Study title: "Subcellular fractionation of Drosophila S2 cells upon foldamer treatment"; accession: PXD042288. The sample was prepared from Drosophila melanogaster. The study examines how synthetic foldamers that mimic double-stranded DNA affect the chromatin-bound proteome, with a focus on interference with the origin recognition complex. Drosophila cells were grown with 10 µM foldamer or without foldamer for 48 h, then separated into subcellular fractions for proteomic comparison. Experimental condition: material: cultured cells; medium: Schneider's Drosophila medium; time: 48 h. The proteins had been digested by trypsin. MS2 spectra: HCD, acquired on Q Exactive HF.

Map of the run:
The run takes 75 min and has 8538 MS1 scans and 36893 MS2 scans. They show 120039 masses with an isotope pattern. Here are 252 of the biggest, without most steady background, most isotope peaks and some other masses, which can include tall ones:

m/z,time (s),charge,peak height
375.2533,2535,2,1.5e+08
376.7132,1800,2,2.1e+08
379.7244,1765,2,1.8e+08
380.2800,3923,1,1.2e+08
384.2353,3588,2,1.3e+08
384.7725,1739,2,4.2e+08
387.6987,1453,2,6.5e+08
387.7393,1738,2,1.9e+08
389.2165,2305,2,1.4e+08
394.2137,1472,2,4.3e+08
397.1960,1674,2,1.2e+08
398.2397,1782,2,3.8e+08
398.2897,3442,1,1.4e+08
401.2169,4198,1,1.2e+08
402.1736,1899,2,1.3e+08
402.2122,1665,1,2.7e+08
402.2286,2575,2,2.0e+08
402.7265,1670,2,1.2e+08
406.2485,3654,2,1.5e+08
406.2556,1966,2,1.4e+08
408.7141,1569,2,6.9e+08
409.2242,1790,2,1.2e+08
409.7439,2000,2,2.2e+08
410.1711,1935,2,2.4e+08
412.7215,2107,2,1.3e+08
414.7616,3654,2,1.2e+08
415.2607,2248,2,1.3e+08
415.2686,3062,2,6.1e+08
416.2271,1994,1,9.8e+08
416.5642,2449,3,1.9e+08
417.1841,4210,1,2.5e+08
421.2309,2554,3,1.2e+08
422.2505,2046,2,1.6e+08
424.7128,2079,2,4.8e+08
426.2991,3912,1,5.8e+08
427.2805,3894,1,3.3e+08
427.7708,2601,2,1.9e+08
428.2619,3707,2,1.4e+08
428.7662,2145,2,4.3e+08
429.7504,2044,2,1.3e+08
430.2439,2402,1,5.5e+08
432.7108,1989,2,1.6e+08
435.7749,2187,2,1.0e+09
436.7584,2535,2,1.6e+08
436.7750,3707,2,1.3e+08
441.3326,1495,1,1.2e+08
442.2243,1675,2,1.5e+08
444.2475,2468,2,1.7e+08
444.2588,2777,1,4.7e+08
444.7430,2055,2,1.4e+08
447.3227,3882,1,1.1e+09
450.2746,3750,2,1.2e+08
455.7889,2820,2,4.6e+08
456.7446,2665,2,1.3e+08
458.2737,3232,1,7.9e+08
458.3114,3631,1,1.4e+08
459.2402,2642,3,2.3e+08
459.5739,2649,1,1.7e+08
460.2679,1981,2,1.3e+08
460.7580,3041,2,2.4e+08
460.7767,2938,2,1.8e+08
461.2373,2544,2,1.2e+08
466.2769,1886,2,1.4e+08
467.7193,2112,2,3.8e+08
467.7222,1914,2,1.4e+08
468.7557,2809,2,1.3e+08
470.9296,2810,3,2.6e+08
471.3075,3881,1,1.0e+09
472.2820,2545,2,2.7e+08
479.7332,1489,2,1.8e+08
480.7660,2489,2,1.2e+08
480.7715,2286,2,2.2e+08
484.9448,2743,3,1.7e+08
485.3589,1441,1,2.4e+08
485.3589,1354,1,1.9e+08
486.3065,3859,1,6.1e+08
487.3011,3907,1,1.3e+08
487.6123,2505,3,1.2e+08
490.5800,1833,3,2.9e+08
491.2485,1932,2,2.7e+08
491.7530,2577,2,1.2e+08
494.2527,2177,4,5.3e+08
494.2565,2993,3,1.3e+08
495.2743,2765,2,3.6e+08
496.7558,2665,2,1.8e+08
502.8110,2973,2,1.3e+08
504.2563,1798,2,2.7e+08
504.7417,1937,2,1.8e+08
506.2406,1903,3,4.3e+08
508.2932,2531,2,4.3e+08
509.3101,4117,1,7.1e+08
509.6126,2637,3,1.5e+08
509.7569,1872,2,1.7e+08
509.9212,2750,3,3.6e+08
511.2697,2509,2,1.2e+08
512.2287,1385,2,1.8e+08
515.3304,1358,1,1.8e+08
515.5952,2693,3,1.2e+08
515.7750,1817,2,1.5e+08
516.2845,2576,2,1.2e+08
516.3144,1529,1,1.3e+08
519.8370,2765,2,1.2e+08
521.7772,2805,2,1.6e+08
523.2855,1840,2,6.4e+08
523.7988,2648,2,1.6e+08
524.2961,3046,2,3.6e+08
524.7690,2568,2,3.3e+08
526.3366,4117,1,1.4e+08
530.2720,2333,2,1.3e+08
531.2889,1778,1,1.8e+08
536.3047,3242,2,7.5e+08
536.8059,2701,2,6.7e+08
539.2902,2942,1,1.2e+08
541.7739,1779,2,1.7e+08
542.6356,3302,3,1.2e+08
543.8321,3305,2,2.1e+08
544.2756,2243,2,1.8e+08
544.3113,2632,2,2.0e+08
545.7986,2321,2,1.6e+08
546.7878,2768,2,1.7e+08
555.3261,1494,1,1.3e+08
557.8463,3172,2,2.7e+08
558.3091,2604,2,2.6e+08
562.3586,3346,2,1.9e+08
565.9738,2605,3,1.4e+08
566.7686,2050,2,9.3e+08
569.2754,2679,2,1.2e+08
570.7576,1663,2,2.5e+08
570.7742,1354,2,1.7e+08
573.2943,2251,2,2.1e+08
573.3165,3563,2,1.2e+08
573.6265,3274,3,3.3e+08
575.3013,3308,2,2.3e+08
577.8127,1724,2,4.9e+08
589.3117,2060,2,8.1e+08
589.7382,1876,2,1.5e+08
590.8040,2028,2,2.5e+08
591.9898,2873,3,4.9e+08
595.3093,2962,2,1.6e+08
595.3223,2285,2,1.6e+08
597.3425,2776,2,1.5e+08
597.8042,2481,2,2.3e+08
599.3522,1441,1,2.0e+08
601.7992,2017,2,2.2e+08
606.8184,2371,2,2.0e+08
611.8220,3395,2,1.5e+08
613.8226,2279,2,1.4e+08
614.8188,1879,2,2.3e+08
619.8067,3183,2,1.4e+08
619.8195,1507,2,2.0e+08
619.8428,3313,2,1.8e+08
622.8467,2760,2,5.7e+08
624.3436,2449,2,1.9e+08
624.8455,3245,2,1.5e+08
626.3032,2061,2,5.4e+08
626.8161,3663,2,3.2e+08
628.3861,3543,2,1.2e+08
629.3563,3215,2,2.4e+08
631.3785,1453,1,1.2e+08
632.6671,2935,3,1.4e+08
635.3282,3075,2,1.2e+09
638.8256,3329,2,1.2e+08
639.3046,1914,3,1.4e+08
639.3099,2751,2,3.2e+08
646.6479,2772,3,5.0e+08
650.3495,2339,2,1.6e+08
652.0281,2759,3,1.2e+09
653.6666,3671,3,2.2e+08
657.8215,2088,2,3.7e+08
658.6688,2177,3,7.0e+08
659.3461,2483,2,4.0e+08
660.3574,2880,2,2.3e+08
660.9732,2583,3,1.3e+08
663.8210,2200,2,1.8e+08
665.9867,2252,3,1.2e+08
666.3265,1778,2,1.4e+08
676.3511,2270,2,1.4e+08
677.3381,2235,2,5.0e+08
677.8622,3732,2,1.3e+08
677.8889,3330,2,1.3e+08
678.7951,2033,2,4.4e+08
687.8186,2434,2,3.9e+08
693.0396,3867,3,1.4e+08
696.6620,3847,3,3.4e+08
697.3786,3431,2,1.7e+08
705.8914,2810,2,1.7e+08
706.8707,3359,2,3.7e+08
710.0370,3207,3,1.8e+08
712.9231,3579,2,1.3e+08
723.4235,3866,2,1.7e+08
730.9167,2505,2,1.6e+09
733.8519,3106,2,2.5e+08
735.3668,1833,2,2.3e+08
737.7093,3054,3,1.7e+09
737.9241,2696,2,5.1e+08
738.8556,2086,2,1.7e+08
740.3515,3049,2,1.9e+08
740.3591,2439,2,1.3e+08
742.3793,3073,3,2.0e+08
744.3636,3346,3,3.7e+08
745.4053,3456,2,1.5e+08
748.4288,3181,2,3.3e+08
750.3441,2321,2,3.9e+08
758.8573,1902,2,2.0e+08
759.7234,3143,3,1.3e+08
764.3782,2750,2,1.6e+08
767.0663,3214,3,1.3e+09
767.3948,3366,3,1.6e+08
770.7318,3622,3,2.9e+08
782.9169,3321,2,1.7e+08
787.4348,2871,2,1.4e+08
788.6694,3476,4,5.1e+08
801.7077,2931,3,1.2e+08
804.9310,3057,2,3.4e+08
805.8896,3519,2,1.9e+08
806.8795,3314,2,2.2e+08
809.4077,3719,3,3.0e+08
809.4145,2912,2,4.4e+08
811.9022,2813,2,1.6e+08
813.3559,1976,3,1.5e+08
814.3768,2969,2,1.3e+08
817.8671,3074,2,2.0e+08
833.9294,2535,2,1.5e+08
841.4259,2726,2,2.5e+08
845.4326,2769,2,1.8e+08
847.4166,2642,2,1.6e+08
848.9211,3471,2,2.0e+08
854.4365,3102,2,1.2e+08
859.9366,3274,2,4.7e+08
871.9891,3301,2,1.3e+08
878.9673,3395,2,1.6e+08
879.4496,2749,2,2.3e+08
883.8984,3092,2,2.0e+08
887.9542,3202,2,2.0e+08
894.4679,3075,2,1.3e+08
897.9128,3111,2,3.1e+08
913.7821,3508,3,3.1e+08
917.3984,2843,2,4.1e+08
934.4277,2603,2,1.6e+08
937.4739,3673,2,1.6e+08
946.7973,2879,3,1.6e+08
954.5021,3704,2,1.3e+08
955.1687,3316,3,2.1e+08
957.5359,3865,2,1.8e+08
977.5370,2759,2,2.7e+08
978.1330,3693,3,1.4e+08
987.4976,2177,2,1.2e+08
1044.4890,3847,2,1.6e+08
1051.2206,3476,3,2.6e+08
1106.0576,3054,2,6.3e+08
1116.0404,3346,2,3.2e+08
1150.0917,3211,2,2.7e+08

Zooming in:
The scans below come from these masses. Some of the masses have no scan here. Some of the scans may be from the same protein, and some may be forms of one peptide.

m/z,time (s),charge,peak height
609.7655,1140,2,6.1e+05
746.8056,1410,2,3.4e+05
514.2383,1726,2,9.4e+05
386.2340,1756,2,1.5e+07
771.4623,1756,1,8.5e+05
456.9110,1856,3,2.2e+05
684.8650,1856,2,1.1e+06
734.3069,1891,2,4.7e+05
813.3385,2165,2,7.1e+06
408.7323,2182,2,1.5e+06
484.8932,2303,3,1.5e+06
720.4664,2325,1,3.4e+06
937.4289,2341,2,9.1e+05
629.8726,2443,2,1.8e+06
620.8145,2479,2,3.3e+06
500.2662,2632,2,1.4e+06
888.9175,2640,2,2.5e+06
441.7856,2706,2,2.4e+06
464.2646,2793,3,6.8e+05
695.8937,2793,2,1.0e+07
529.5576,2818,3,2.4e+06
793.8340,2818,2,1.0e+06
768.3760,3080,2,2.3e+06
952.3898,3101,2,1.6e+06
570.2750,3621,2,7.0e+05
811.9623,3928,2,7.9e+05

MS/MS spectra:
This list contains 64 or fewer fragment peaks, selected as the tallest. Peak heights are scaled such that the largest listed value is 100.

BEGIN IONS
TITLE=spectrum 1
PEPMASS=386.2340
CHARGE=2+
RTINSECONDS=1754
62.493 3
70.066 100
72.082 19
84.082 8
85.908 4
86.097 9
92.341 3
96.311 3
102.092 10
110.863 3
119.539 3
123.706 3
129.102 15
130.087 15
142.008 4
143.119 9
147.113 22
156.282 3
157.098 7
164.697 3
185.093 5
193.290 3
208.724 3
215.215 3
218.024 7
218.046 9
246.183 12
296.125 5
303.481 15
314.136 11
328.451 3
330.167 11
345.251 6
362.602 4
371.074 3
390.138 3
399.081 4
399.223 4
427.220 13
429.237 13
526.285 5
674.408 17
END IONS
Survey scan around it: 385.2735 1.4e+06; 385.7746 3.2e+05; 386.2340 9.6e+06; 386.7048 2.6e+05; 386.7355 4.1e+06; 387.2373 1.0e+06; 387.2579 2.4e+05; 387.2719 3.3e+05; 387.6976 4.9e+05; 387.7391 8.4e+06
Fragment annotation: 147.113 = y1, 246.183 = y2, 345.251 = y3, 674.408 = y6, 185.093 = b2, 314.136 = b3, 427.220 = b4, 526.285 = b5, 129.102 = y1-H2O, 130.087 = y1-NH3, 296.125 = b3-H2O, 157.098 = a2, 399.223 = a4, 330.167 = int SEL, 429.237 = int SELV, 70.066 = immonium P, 72.082 = immonium V, 84.082 = immonium K-NH3, 86.097 = immonium L/I
Interpretation: PSELVVK
Reliability: 0.99
Runners-up: -
Source protein: Heat shock protein 23 (Hsp23, P02516)

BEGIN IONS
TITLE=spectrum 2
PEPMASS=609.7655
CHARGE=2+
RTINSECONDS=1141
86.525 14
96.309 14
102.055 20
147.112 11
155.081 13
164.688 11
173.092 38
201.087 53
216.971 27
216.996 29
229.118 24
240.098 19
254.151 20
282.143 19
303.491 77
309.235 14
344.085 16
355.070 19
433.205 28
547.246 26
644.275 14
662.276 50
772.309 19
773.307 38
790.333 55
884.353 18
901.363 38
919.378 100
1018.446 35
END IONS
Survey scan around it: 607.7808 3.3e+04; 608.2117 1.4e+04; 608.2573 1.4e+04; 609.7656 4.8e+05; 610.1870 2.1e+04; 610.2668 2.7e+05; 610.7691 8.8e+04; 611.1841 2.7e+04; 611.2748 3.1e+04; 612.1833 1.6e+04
Fragment annotation: 147.112 = y1, 433.205 = y4, 547.246 = y5, 662.276 = y6, 790.333 = y7, 919.378 = y8, 1018.446 = y9, 201.087 = b2, 773.307 = y7-NH3, 901.363 = y8-H2O, 282.143 = b3-H2O, 102.055 = a1, 173.092 = a2, 229.118 = int VE
Interpretation: EAVEQDNGNDK
Reliability: 0.99
Runners-up: -
Source protein: Heat shock protein 23 (Hsp23, P02516)

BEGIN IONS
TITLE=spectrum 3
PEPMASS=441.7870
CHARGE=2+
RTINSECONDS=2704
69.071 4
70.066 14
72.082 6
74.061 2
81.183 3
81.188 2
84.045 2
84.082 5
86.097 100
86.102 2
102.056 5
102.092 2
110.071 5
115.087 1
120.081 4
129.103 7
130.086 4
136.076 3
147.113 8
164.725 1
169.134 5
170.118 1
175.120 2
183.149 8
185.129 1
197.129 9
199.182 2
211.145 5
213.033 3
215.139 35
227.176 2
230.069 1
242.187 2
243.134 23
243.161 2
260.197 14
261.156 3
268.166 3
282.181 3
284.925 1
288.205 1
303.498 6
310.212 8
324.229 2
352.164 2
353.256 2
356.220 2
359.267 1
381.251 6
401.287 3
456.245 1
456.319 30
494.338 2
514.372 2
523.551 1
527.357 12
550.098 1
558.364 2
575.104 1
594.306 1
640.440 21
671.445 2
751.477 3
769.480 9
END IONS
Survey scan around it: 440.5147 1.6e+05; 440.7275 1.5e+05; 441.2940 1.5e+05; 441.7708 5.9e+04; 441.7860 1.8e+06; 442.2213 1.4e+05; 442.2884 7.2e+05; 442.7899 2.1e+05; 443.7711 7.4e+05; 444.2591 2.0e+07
Fragment annotation: 147.113 = y1, 260.197 = y2, 359.267 = y3, 456.319 = y4, 527.357 = y5, 640.440 = y6, 769.480 = y7, 243.134 = b2, 356.220 = b3, 129.103 = y1-H2O, 130.086 = y1-NH3, 242.187 = y2-H2O, 751.477 = y7-H2O, 215.139 = a2, 169.134 = int PV-CO, 185.129 = int IA, 197.129 = int PV, 268.166 = int APV, 282.181 = int IAP, 310.212 = int PVL, 381.251 = int IAPV, 70.066 = immonium P, 72.082 = immonium V, 84.045 = immonium E-H2O, 84.082 = immonium K-NH3, 86.097 = immonium L/I, 102.056 = immonium E
Interpretation: IEIAPVLK
Reliability: 0.99
Runners-up: -
Source protein: Oxysterol-binding protein (Osbp, O18397)

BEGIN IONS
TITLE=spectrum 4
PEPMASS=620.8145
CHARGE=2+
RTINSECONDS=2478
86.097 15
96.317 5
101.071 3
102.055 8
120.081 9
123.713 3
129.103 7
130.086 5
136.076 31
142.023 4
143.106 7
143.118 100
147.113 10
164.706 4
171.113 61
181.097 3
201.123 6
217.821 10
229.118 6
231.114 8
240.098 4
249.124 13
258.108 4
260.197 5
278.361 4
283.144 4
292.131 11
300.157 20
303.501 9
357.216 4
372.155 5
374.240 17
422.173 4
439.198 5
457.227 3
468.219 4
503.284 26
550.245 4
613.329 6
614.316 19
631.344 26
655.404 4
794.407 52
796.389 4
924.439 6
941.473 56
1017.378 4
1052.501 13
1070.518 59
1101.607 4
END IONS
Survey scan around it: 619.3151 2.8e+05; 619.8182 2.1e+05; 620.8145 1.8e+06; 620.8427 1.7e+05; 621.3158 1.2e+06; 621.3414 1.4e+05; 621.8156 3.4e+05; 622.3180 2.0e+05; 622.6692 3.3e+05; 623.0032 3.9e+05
Fragment annotation: 147.113 = y1, 260.197 = y2, 374.240 = y3, 503.284 = y4, 631.344 = y5, 794.407 = y6, 941.473 = y7, 1070.518 = y8, 171.113 = b2, 300.157 = b3, 129.103 = y1-H2O, 130.086 = y1-NH3, 357.216 = y3-NH3, 613.329 = y5-H2O, 614.316 = y5-NH3, 1052.501 = y8-H2O, 143.118 = a2, 201.123 = int VE-CO, 229.118 = int VE, 240.098 = int QE-H2O, 258.108 = int QE, 292.131 = int YQ, 372.155 = int QEN, 439.198 = int FYQ, 86.097 = immonium L/I, 101.071 = immonium Q, 102.055 = immonium E, 120.081 = immonium F, 136.076 = immonium Y
Interpretation: AVEFYQENLK
Reliability: 0.99
Runners-up: -
Source protein: Rapsynoid (pins, Q9NFR7)

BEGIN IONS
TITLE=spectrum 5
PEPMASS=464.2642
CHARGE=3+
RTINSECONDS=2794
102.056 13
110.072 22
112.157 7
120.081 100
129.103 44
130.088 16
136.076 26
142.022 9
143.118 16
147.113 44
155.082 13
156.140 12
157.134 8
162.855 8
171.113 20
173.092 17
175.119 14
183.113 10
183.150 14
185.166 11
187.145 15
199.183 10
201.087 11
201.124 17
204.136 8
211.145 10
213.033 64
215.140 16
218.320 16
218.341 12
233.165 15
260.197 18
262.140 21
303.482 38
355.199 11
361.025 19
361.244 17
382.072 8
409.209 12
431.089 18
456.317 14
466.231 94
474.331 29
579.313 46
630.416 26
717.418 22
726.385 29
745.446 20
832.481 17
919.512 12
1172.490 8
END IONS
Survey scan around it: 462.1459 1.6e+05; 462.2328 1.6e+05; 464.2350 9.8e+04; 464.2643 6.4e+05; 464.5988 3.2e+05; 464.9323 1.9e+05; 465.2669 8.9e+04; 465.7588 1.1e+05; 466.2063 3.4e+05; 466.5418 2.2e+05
Fragment annotation: 147.113 = y1, 260.197 = y2, 361.244 = y3, 474.331 = y4, 630.416 = y6, 745.446 = y7, 832.481 = y8, 919.512 = y9, 171.113 = b2, 129.103 = y1-H2O, 130.088 = y1-NH3, 456.317 = y4-H2O, 143.118 = a2
Interpretation: VASTLSSDGVLTIK
Reliability: 0.99
Runners-up: -
Source protein: Heat shock protein 23 (Hsp23, P02516)
Apparently also in the isolation window: EAFLGFDK (2+), giving 201.087 = b2, 262.140 = y2, 409.209 = y3, 466.231 = y4, 579.313 = y5, 726.385 = y6

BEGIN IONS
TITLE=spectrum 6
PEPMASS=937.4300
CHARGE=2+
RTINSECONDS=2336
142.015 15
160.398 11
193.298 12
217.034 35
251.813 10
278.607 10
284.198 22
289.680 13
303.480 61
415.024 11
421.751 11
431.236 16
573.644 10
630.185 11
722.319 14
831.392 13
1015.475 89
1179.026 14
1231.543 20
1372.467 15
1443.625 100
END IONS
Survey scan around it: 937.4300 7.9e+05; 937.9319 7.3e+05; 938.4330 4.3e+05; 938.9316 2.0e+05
Fragment annotation: 831.392 = y7, 1015.475 = y9, 1231.543 = y11, 1443.625 = y13, 722.319 = y13 2+, 284.198 = b3, 431.236 = b4
Interpretation: LLGM[Oxidation]PDSEPSPTEEEAR
Reliability: 0.90
Runners-up: -
Source protein: Rapsynoid (pins, Q9NFR7)

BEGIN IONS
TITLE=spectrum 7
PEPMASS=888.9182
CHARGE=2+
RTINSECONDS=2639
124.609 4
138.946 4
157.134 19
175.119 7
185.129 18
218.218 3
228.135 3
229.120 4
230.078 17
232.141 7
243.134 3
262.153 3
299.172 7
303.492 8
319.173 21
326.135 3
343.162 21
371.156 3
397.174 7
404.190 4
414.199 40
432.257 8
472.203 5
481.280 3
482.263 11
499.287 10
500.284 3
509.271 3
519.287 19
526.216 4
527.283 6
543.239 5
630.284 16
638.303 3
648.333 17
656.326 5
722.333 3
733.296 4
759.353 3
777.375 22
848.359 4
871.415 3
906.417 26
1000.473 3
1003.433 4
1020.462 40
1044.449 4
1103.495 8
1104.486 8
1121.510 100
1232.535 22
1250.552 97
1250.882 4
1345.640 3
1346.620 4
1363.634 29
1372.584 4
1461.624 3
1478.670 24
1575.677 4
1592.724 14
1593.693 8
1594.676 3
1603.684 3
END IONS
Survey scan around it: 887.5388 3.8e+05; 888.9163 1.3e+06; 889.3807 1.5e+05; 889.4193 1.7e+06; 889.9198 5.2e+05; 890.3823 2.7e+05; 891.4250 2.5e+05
Fragment annotation: 175.119 = y1, 262.153 = y2, 319.173 = y3, 432.257 = y4, 519.287 = y5, 648.333 = y6, 777.375 = y7, 906.417 = y8, 1020.462 = y9, 1121.510 = y10, 1250.552 = y11, 1363.634 = y12, 1478.670 = y13, 185.129 = b2, 299.172 = b3, 414.199 = b4, 527.283 = b5, 656.326 = b6, 871.415 = b8, 1003.433 = y9-NH3, 1103.495 = y10-H2O, 1104.486 = y10-NH3, 1232.535 = y11-H2O, 1346.620 = y12-NH3, 1461.624 = y13-NH3, 1575.677 = y14-NH3, 397.174 = b4-NH3, 509.271 = b5-H2O, 157.134 = a2, 499.287 = a5, 228.135 = int LN, 229.120 = int DL, 230.078 = int ND, 243.134 = int LE, 343.162 = int LND, 472.203 = int NDLE
Interpretation: ALNDLETNEEESLGSR
Reliability: 0.99
Runners-up: -
Source protein: Oxysterol-binding protein (Osbp, O18397)

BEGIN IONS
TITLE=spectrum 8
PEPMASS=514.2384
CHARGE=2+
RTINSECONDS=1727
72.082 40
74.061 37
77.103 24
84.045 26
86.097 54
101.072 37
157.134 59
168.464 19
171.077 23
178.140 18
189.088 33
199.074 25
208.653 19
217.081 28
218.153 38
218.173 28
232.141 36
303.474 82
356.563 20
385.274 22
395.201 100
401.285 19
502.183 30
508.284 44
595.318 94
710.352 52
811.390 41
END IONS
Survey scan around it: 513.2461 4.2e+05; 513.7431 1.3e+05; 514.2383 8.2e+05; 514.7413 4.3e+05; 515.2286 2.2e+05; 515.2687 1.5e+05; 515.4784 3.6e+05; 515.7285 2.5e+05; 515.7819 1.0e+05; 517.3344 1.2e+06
Fragment annotation: 232.141 = y2, 395.201 = y3, 508.284 = y4, 595.318 = y5, 710.352 = y6, 811.390 = y7, 217.081 = b2, 199.074 = b2-H2O, 502.183 = b5-H2O, 189.088 = a2, 74.061 = immonium T, 84.045 = immonium E-H2O, 86.097 = immonium L/I
Interpretation: ESTDSIYGR
Reliability: 0.99
Runners-up: -
Source protein: Oxysterol-binding protein (Osbp, O18397)

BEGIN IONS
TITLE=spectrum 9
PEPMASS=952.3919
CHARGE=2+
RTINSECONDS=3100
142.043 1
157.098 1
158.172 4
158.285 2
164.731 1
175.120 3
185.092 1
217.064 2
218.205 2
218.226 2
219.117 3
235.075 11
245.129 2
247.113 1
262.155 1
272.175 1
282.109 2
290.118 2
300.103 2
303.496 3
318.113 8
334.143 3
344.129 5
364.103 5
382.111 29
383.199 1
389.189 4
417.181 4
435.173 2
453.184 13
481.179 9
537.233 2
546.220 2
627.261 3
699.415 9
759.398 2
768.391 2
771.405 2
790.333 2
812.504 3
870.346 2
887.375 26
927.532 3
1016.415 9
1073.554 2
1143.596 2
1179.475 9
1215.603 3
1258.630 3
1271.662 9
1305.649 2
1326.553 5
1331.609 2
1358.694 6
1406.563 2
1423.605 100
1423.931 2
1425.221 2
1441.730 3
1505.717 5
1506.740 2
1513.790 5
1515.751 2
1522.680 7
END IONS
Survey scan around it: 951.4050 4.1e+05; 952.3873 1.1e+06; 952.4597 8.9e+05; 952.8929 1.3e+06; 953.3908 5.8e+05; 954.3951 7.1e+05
Fragment annotation: 175.120 = y1, 627.261 = y4, 790.333 = y5, 887.375 = y6, 1016.415 = y7, 1179.475 = y8, 1326.553 = y9, 1423.605 = y10, 1522.680 = y11, 235.075 = b2, 382.111 = b3, 481.179 = b4, 1406.563 = y10-NH3, 217.064 = b2-H2O, 318.113 = b3-CH4SO, 364.103 = b3-H2O, 417.181 = b4-CH4SO, 870.346 = b7-H2O, 453.184 = a4, 219.117 = int M[+15.9949]V-CO, 245.129 = int PF, 247.113 = int M[+15.9949]V, 334.143 = int SM[+15.9949]V, 537.233 = int PFYE
Interpretation: M[+15.9949]SM[+15.9949]VPFYEPYYC[+58.0055]QR
Reliability: 0.90
Runners-up: -
Source protein: Heat shock protein 23 (Hsp23, P02516)

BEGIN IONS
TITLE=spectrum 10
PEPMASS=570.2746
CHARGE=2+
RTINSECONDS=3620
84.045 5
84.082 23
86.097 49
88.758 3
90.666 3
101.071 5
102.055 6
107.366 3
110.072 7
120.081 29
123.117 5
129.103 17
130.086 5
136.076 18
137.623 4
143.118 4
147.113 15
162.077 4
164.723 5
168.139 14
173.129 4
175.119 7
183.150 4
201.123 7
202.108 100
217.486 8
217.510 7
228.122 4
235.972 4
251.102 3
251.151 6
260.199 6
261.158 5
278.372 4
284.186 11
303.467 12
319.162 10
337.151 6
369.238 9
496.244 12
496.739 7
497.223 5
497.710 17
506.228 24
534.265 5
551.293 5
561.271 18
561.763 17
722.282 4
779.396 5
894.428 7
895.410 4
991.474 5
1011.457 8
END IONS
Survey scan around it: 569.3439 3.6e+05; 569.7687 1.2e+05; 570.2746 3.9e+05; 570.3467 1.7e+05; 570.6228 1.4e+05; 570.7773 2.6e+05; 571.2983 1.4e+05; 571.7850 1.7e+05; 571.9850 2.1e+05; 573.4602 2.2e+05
Fragment annotation: no ion series assigned
Interpretation: no confident match

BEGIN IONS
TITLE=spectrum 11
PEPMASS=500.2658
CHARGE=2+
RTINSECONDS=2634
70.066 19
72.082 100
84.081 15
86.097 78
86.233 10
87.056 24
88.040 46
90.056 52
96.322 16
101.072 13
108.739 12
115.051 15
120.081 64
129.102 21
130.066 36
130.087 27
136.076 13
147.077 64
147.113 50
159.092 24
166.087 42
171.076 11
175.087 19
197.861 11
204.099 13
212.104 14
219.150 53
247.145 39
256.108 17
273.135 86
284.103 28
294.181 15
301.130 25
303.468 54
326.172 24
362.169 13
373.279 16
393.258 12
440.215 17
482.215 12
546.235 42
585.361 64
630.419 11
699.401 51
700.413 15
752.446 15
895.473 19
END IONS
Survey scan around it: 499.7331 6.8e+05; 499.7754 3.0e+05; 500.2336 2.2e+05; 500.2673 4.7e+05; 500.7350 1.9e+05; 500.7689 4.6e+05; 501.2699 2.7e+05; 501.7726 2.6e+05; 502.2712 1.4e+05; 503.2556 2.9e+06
Fragment annotation: 147.113 = y1, 373.279 = y3, 585.361 = y5, 699.401 = y6, 301.130 = b2, 129.102 = y1-H2O, 130.087 = y1-NH3, 284.103 = b2-NH3, 87.056 = a1, 273.135 = a2, 326.172 = int PDL, 440.215 = int NPDL, 70.066 = immonium P, 84.081 = immonium K-NH3, 86.097 = immonium L/I, 88.040 = immonium D, 159.092 = immonium W
Interpretation: NWNPDLIK
Reliability: 0.98
Runners-up: -
Source protein: Oxysterol-binding protein (Osbp, O18397)

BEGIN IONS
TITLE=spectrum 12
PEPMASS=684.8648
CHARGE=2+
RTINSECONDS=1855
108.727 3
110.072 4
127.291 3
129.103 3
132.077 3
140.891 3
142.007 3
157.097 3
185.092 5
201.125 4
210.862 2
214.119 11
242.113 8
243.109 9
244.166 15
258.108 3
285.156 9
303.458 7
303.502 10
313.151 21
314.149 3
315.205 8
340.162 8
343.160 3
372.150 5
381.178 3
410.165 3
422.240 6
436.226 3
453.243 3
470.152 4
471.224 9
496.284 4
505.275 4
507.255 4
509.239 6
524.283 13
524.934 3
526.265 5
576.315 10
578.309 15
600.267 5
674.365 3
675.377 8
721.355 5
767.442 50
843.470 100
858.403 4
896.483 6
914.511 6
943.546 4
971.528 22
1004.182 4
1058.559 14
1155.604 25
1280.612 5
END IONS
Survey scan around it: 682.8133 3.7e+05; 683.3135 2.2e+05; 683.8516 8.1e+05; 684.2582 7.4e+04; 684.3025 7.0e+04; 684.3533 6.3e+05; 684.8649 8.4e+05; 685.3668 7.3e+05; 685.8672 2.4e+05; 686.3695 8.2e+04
Fragment annotation: 505.275 = y5, 576.315 = y6, 675.377 = y7, 843.470 = y9, 422.240 = y9 2+, 914.511 = y10, 971.528 = y11, 1058.559 = y12, 1155.604 = y13, 578.309 = y13 2+, 214.119 = b2, 526.265 = b6, 896.483 = y10-H2O, 381.178 = b4-NH3, 509.239 = b6-NH3, 157.097 = int PS-CO, 185.092 = int PS, 242.113 = int PSG, 313.151 = int PSGA
Interpretation: VNPSGAPAVATGATR
Reliability: 0.99
Runners-up: -
Source protein: Rapsynoid (pins, Q9NFR7)

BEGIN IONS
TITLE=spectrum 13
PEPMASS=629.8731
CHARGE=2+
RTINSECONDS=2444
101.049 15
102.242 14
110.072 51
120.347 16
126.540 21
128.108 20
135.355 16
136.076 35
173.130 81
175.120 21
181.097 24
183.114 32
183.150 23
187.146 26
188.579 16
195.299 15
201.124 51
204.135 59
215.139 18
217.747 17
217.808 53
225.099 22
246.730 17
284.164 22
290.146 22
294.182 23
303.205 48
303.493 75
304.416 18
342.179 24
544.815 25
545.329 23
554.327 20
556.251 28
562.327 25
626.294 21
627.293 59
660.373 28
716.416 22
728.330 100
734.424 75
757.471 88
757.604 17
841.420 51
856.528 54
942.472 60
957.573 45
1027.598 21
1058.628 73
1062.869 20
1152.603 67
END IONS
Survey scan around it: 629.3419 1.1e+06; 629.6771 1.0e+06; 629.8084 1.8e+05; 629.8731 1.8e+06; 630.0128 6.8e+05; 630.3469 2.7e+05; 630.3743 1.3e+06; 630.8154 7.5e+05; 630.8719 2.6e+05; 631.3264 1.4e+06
Fragment annotation: 204.135 = y2, 303.205 = y3, 757.471 = y7, 856.528 = y8, 957.573 = y9, 1058.628 = y10, 201.124 = b2, 183.114 = b2-H2O, 284.164 = b3-H2O, 173.130 = a2, 342.179 = int NNI
Interpretation: VTTTVNNIIVGK
Reliability: 0.99
Runners-up: -
Source protein: Oxysterol-binding protein (Osbp, O18397)
Apparently also in the isolation window: VVSHPTLPITITAHEDR (3+), giving 175.120 = y1, 290.146 = y2, 556.251 = y4, 728.330 = y6, 734.424 = b7, 841.420 = y7, 942.472 = y8, 1152.603 = y10

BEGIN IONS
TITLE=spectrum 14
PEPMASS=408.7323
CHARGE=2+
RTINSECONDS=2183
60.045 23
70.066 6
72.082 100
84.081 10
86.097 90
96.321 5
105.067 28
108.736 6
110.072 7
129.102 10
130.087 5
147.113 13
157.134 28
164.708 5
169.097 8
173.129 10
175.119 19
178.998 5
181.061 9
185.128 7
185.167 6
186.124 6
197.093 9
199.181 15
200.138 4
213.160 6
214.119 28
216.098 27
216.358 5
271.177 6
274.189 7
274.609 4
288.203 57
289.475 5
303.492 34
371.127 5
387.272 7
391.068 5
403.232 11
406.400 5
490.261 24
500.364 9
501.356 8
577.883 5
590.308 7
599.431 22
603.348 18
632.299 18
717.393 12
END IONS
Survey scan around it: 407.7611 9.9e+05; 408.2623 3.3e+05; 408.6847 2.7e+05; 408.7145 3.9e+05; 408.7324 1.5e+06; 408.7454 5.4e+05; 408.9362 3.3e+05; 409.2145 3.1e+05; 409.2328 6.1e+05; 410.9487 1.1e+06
Fragment annotation: 175.119 = y1, 288.203 = y2, 403.232 = y3, 490.261 = y4, 603.348 = y5, 717.393 = y6, 214.119 = b2, 271.177 = y2-NH3, 197.093 = b2-NH3, 186.124 = a2, 60.045 = immonium S, 72.082 = immonium V, 86.097 = immonium L/I
Interpretation: VNISDLR
Reliability: 0.99
Runners-up: -
Source protein: Rapsynoid (pins, Q9NFR7)

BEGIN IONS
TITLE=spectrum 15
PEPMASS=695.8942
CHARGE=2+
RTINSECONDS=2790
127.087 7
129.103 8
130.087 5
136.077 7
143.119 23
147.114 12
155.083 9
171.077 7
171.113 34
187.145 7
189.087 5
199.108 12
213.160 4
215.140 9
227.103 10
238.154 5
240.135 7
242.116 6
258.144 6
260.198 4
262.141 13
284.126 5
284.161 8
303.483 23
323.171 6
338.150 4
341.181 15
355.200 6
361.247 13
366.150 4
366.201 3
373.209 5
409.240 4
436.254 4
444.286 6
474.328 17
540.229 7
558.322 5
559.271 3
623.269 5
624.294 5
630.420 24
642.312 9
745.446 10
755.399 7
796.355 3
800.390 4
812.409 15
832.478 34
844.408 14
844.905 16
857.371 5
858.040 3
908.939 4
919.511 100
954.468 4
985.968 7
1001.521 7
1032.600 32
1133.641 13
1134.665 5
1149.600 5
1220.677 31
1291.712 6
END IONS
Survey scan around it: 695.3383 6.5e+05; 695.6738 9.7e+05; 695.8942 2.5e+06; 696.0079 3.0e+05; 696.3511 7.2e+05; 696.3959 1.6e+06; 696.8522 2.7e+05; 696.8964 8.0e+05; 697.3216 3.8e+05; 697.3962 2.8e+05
Same neutral mass as scan 5, at another charge and at about the same time. Shared peaks include that scan's y1, y2, y3, y4, y6, y7, y8 and y9.
Fragment annotation: 147.114 = y1, 260.198 = y2, 361.247 = y3, 474.328 = y4, 630.420 = y6, 745.446 = y7, 832.478 = y8, 919.511 = y9, 1032.600 = y10, 1133.641 = y11, 1220.677 = y12, 1291.712 = y13, 171.113 = b2, 258.144 = b3, 129.103 = y1-H2O, 130.087 = y1-NH3, 558.322 = y11-H2O 2+, 240.135 = b3-H2O, 341.181 = b4-H2O, 143.119 = a2, 171.077 = int ST-H2O, 187.145 = int TL-CO, 189.087 = int ST, 213.160 = int VL, 215.140 = int TL, 373.209 = int ASTL
Interpretation: VASTLSSDGVLTIK
Reliability: 0.99
Runners-up: -
Source protein: Heat shock protein 23 (Hsp23, P02516)

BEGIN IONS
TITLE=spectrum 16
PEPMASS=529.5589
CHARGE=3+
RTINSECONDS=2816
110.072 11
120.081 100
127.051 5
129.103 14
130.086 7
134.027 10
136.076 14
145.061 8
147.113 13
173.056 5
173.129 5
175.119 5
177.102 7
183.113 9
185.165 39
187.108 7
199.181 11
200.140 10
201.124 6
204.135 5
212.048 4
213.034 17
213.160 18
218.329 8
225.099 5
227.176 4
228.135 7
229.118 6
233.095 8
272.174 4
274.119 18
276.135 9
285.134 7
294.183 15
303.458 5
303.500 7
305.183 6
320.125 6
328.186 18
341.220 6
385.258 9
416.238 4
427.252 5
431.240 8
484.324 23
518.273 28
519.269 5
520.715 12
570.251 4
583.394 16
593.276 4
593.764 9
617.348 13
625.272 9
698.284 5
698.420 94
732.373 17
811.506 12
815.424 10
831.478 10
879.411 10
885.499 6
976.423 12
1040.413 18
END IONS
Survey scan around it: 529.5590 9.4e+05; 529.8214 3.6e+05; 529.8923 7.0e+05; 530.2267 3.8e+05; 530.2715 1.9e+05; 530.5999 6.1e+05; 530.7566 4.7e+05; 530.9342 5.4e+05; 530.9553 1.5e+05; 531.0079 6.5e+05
Fragment annotation: 147.113 = y1, 294.183 = y2, 431.240 = y3, 518.273 = y4, 617.348 = y5, 732.373 = y6, 879.411 = y7, 1040.413 = y8, 520.715 = y8 2+, 570.251 = y9 2+, 173.056 = b2, 320.125 = b3, 129.103 = y1-H2O, 130.086 = y1-NH3, 976.423 = y8-CH4SO, 625.272 = y10-H2O 2+, 145.061 = a2, 110.072 = immonium H, 120.081 = immonium F
Interpretation: DGFQVC[+58.0055]M[+15.9949]DVSHFK
Reliability: 0.90
Runners-up: -
Source protein: Heat shock protein 23 (Hsp23, P02516)

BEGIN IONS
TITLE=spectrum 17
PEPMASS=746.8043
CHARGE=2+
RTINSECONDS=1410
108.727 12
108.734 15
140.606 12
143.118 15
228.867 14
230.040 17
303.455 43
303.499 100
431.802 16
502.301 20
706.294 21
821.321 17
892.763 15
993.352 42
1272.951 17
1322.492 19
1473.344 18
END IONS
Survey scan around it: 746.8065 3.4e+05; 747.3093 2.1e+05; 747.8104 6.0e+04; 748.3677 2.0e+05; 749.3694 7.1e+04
Fragment annotation: 706.294 = y6, 821.321 = y7, 993.352 = y9, 1322.492 = y13, 143.118 = a2
Interpretation: VASGGQGDDDDDVDK
Reliability: 0.90
Runners-up: -
Source protein: Oxysterol-binding protein (Osbp, O18397)

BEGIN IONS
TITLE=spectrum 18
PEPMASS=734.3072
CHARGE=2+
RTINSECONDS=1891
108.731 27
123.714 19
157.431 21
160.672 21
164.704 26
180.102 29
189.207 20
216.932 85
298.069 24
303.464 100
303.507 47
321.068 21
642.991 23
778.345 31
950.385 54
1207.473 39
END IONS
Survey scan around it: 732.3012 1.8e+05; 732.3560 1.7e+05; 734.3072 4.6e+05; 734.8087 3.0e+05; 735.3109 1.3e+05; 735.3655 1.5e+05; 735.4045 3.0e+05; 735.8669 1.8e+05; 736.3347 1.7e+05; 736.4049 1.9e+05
Fragment annotation: 778.345 = y6, 950.385 = y8, 1207.473 = b10
Interpretation: LM[Oxidation]EQGDWDESNK
Reliability: 0.90
Runners-up: -
Source protein: Oxysterol-binding protein (Osbp, O18397)

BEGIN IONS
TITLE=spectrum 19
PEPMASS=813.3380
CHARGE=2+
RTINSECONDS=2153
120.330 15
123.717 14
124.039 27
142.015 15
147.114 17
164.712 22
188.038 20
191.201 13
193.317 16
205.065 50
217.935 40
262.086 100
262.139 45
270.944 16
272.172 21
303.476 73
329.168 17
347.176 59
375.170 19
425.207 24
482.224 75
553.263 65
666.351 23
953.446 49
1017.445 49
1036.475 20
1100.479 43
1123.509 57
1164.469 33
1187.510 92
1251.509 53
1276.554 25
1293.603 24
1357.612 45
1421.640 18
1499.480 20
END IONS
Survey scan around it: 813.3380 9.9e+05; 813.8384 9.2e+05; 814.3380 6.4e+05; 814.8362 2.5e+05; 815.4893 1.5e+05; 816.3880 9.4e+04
Fragment annotation: no ion series assigned
Interpretation: unidentified

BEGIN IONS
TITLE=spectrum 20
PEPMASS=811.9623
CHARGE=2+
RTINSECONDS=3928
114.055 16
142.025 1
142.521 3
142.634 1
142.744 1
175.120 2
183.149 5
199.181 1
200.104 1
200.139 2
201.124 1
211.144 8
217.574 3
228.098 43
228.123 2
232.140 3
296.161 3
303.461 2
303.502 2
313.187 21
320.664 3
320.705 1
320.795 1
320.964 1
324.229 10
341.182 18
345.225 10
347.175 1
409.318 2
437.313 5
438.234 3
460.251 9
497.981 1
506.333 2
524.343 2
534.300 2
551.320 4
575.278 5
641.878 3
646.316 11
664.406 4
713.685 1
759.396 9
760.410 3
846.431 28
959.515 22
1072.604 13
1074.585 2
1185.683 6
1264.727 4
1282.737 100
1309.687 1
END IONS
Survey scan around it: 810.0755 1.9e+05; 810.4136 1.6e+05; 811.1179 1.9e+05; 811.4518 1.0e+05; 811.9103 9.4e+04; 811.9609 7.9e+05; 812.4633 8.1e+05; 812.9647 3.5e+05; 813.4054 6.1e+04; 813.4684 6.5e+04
Fragment annotation: 175.120 = y1, 232.140 = y2, 345.225 = y3, 460.251 = y4, 575.278 = y5, 646.316 = y6, 759.396 = y7, 846.431 = y8, 959.515 = y9, 1072.604 = y10, 1185.683 = y11, 1282.737 = y12, 641.878 = y12 2+, 114.055 = b1, 228.098 = b2, 341.182 = b3, 438.234 = b4, 551.320 = b5, 664.406 = b6, 1264.727 = y12-H2O, 200.104 = a2, 313.187 = a3, 183.149 = int IP-CO, 201.124 = int LS, 211.144 = int IP, 324.229 = int IPL, 437.313 = int IPLL, 524.343 = int PLLLS
Interpretation: [Acetyl]-ANIPLLLSLADDLGR
Reliability: 0.99
Runners-up: -
Source protein: Heat shock protein 23 (Hsp23, P02516)

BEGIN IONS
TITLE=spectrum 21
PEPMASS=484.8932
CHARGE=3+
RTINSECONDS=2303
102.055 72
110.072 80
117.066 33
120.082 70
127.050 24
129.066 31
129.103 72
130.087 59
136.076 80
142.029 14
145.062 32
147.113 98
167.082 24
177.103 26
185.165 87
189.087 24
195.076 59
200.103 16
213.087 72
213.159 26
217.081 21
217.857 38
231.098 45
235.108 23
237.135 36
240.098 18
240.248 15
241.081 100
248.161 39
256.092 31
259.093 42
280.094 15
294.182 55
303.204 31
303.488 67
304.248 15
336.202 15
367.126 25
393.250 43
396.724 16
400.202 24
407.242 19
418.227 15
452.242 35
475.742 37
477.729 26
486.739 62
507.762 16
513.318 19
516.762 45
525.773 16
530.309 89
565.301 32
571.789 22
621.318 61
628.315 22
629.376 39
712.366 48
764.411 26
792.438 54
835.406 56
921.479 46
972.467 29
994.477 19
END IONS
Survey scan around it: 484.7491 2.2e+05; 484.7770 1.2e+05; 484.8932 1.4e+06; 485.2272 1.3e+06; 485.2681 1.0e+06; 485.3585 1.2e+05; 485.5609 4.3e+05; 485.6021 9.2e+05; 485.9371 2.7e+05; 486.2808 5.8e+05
Fragment annotation: 147.113 = y1, 294.182 = y2, 393.250 = y3, 530.309 = y4, 629.376 = y5, 792.438 = y6, 396.724 = y6 2+, 921.479 = y7, 525.773 = y8 2+, 259.093 = b2, 129.103 = y1-H2O, 130.087 = y1-NH3, 452.242 = y7-H2O 2+, 516.762 = y8-H2O 2+, 241.081 = b2-H2O, 102.055 = a1, 231.098 = a2, 117.066 = int GS-CO, 127.050 = int GS-H2O, 145.062 = int GS, 189.087 = int SE-CO, 217.081 = int SE, 237.135 = int VH, 336.202 = int VHV, 110.072 = immonium H, 120.082 = immonium F, 136.076 = immonium Y
Interpretation: EEGSEEYVHVFK
Reliability: 0.99
Runners-up: -
Source protein: Oxysterol-binding protein (Osbp, O18397)

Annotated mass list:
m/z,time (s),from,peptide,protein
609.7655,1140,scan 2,EAVEQDNGNDK,Hsp23
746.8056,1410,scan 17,VASGGQGDDDDDVDK,Osbp
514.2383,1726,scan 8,ESTDSIYGR,Osbp
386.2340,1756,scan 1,PSELVVK,Hsp23
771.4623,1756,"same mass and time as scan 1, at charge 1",PSELVVK,Hsp23
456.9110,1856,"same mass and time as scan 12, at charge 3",VNPSGAPAVATGATR,pins
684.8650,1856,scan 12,VNPSGAPAVATGATR,pins
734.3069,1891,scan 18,LM[Oxidation]EQGDWDESNK,Osbp
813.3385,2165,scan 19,unknown,-
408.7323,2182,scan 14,VNISDLR,pins
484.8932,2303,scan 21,EEGSEEYVHVFK,Osbp
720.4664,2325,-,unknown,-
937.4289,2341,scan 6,LLGM[Oxidation]PDSEPSPTEEEAR,pins
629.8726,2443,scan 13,VTTTVNNIIVGK,Osbp
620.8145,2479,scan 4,AVEFYQENLK,pins
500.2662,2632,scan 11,NWNPDLIK,Osbp
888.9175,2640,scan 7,ALNDLETNEEESLGSR,Osbp
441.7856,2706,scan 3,IEIAPVLK,Osbp
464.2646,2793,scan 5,VASTLSSDGVLTIK,Hsp23
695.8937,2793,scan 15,VASTLSSDGVLTIK,Hsp23
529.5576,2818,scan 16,DGFQVC[+58.0055]M[+15.9949]DVSHFK,Hsp23
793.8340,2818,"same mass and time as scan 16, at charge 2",DGFQVC[+58.0055]M[+15.9949]DVSHFK,Hsp23
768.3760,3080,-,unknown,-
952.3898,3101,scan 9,M[+15.9949]SM[+15.9949]VPFYEPYYC[+58.0055]QR,Hsp23
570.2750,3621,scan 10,unknown,-
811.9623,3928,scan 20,[Acetyl]-ANIPLLLSLADDLGR,Hsp23

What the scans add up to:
- Scans 1, 2, 5, 9, 15, 16 and 20: 6 peptides of Heat shock protein 23 (Hsp23, P02516). These scans cover residues 2-30, 69-88, 129-142 and 176-186 of its 186 residues.
- Scans 3, 7, 8, 11, 13, 17, 18 and 21: 8 peptides of Oxysterol-binding protein (Osbp, O18397). These scans cover residues 163-178, 348-362, 368-384, 558-569, 632-639, 700-711 and 754-765 of its 784 residues.
- Scans 4, 6, 12 and 14: 4 peptides of Rapsynoid (pins, Q9NFR7). These scans cover residues 197-206, 382-388, 390-406 and 491-505 of its 658 residues.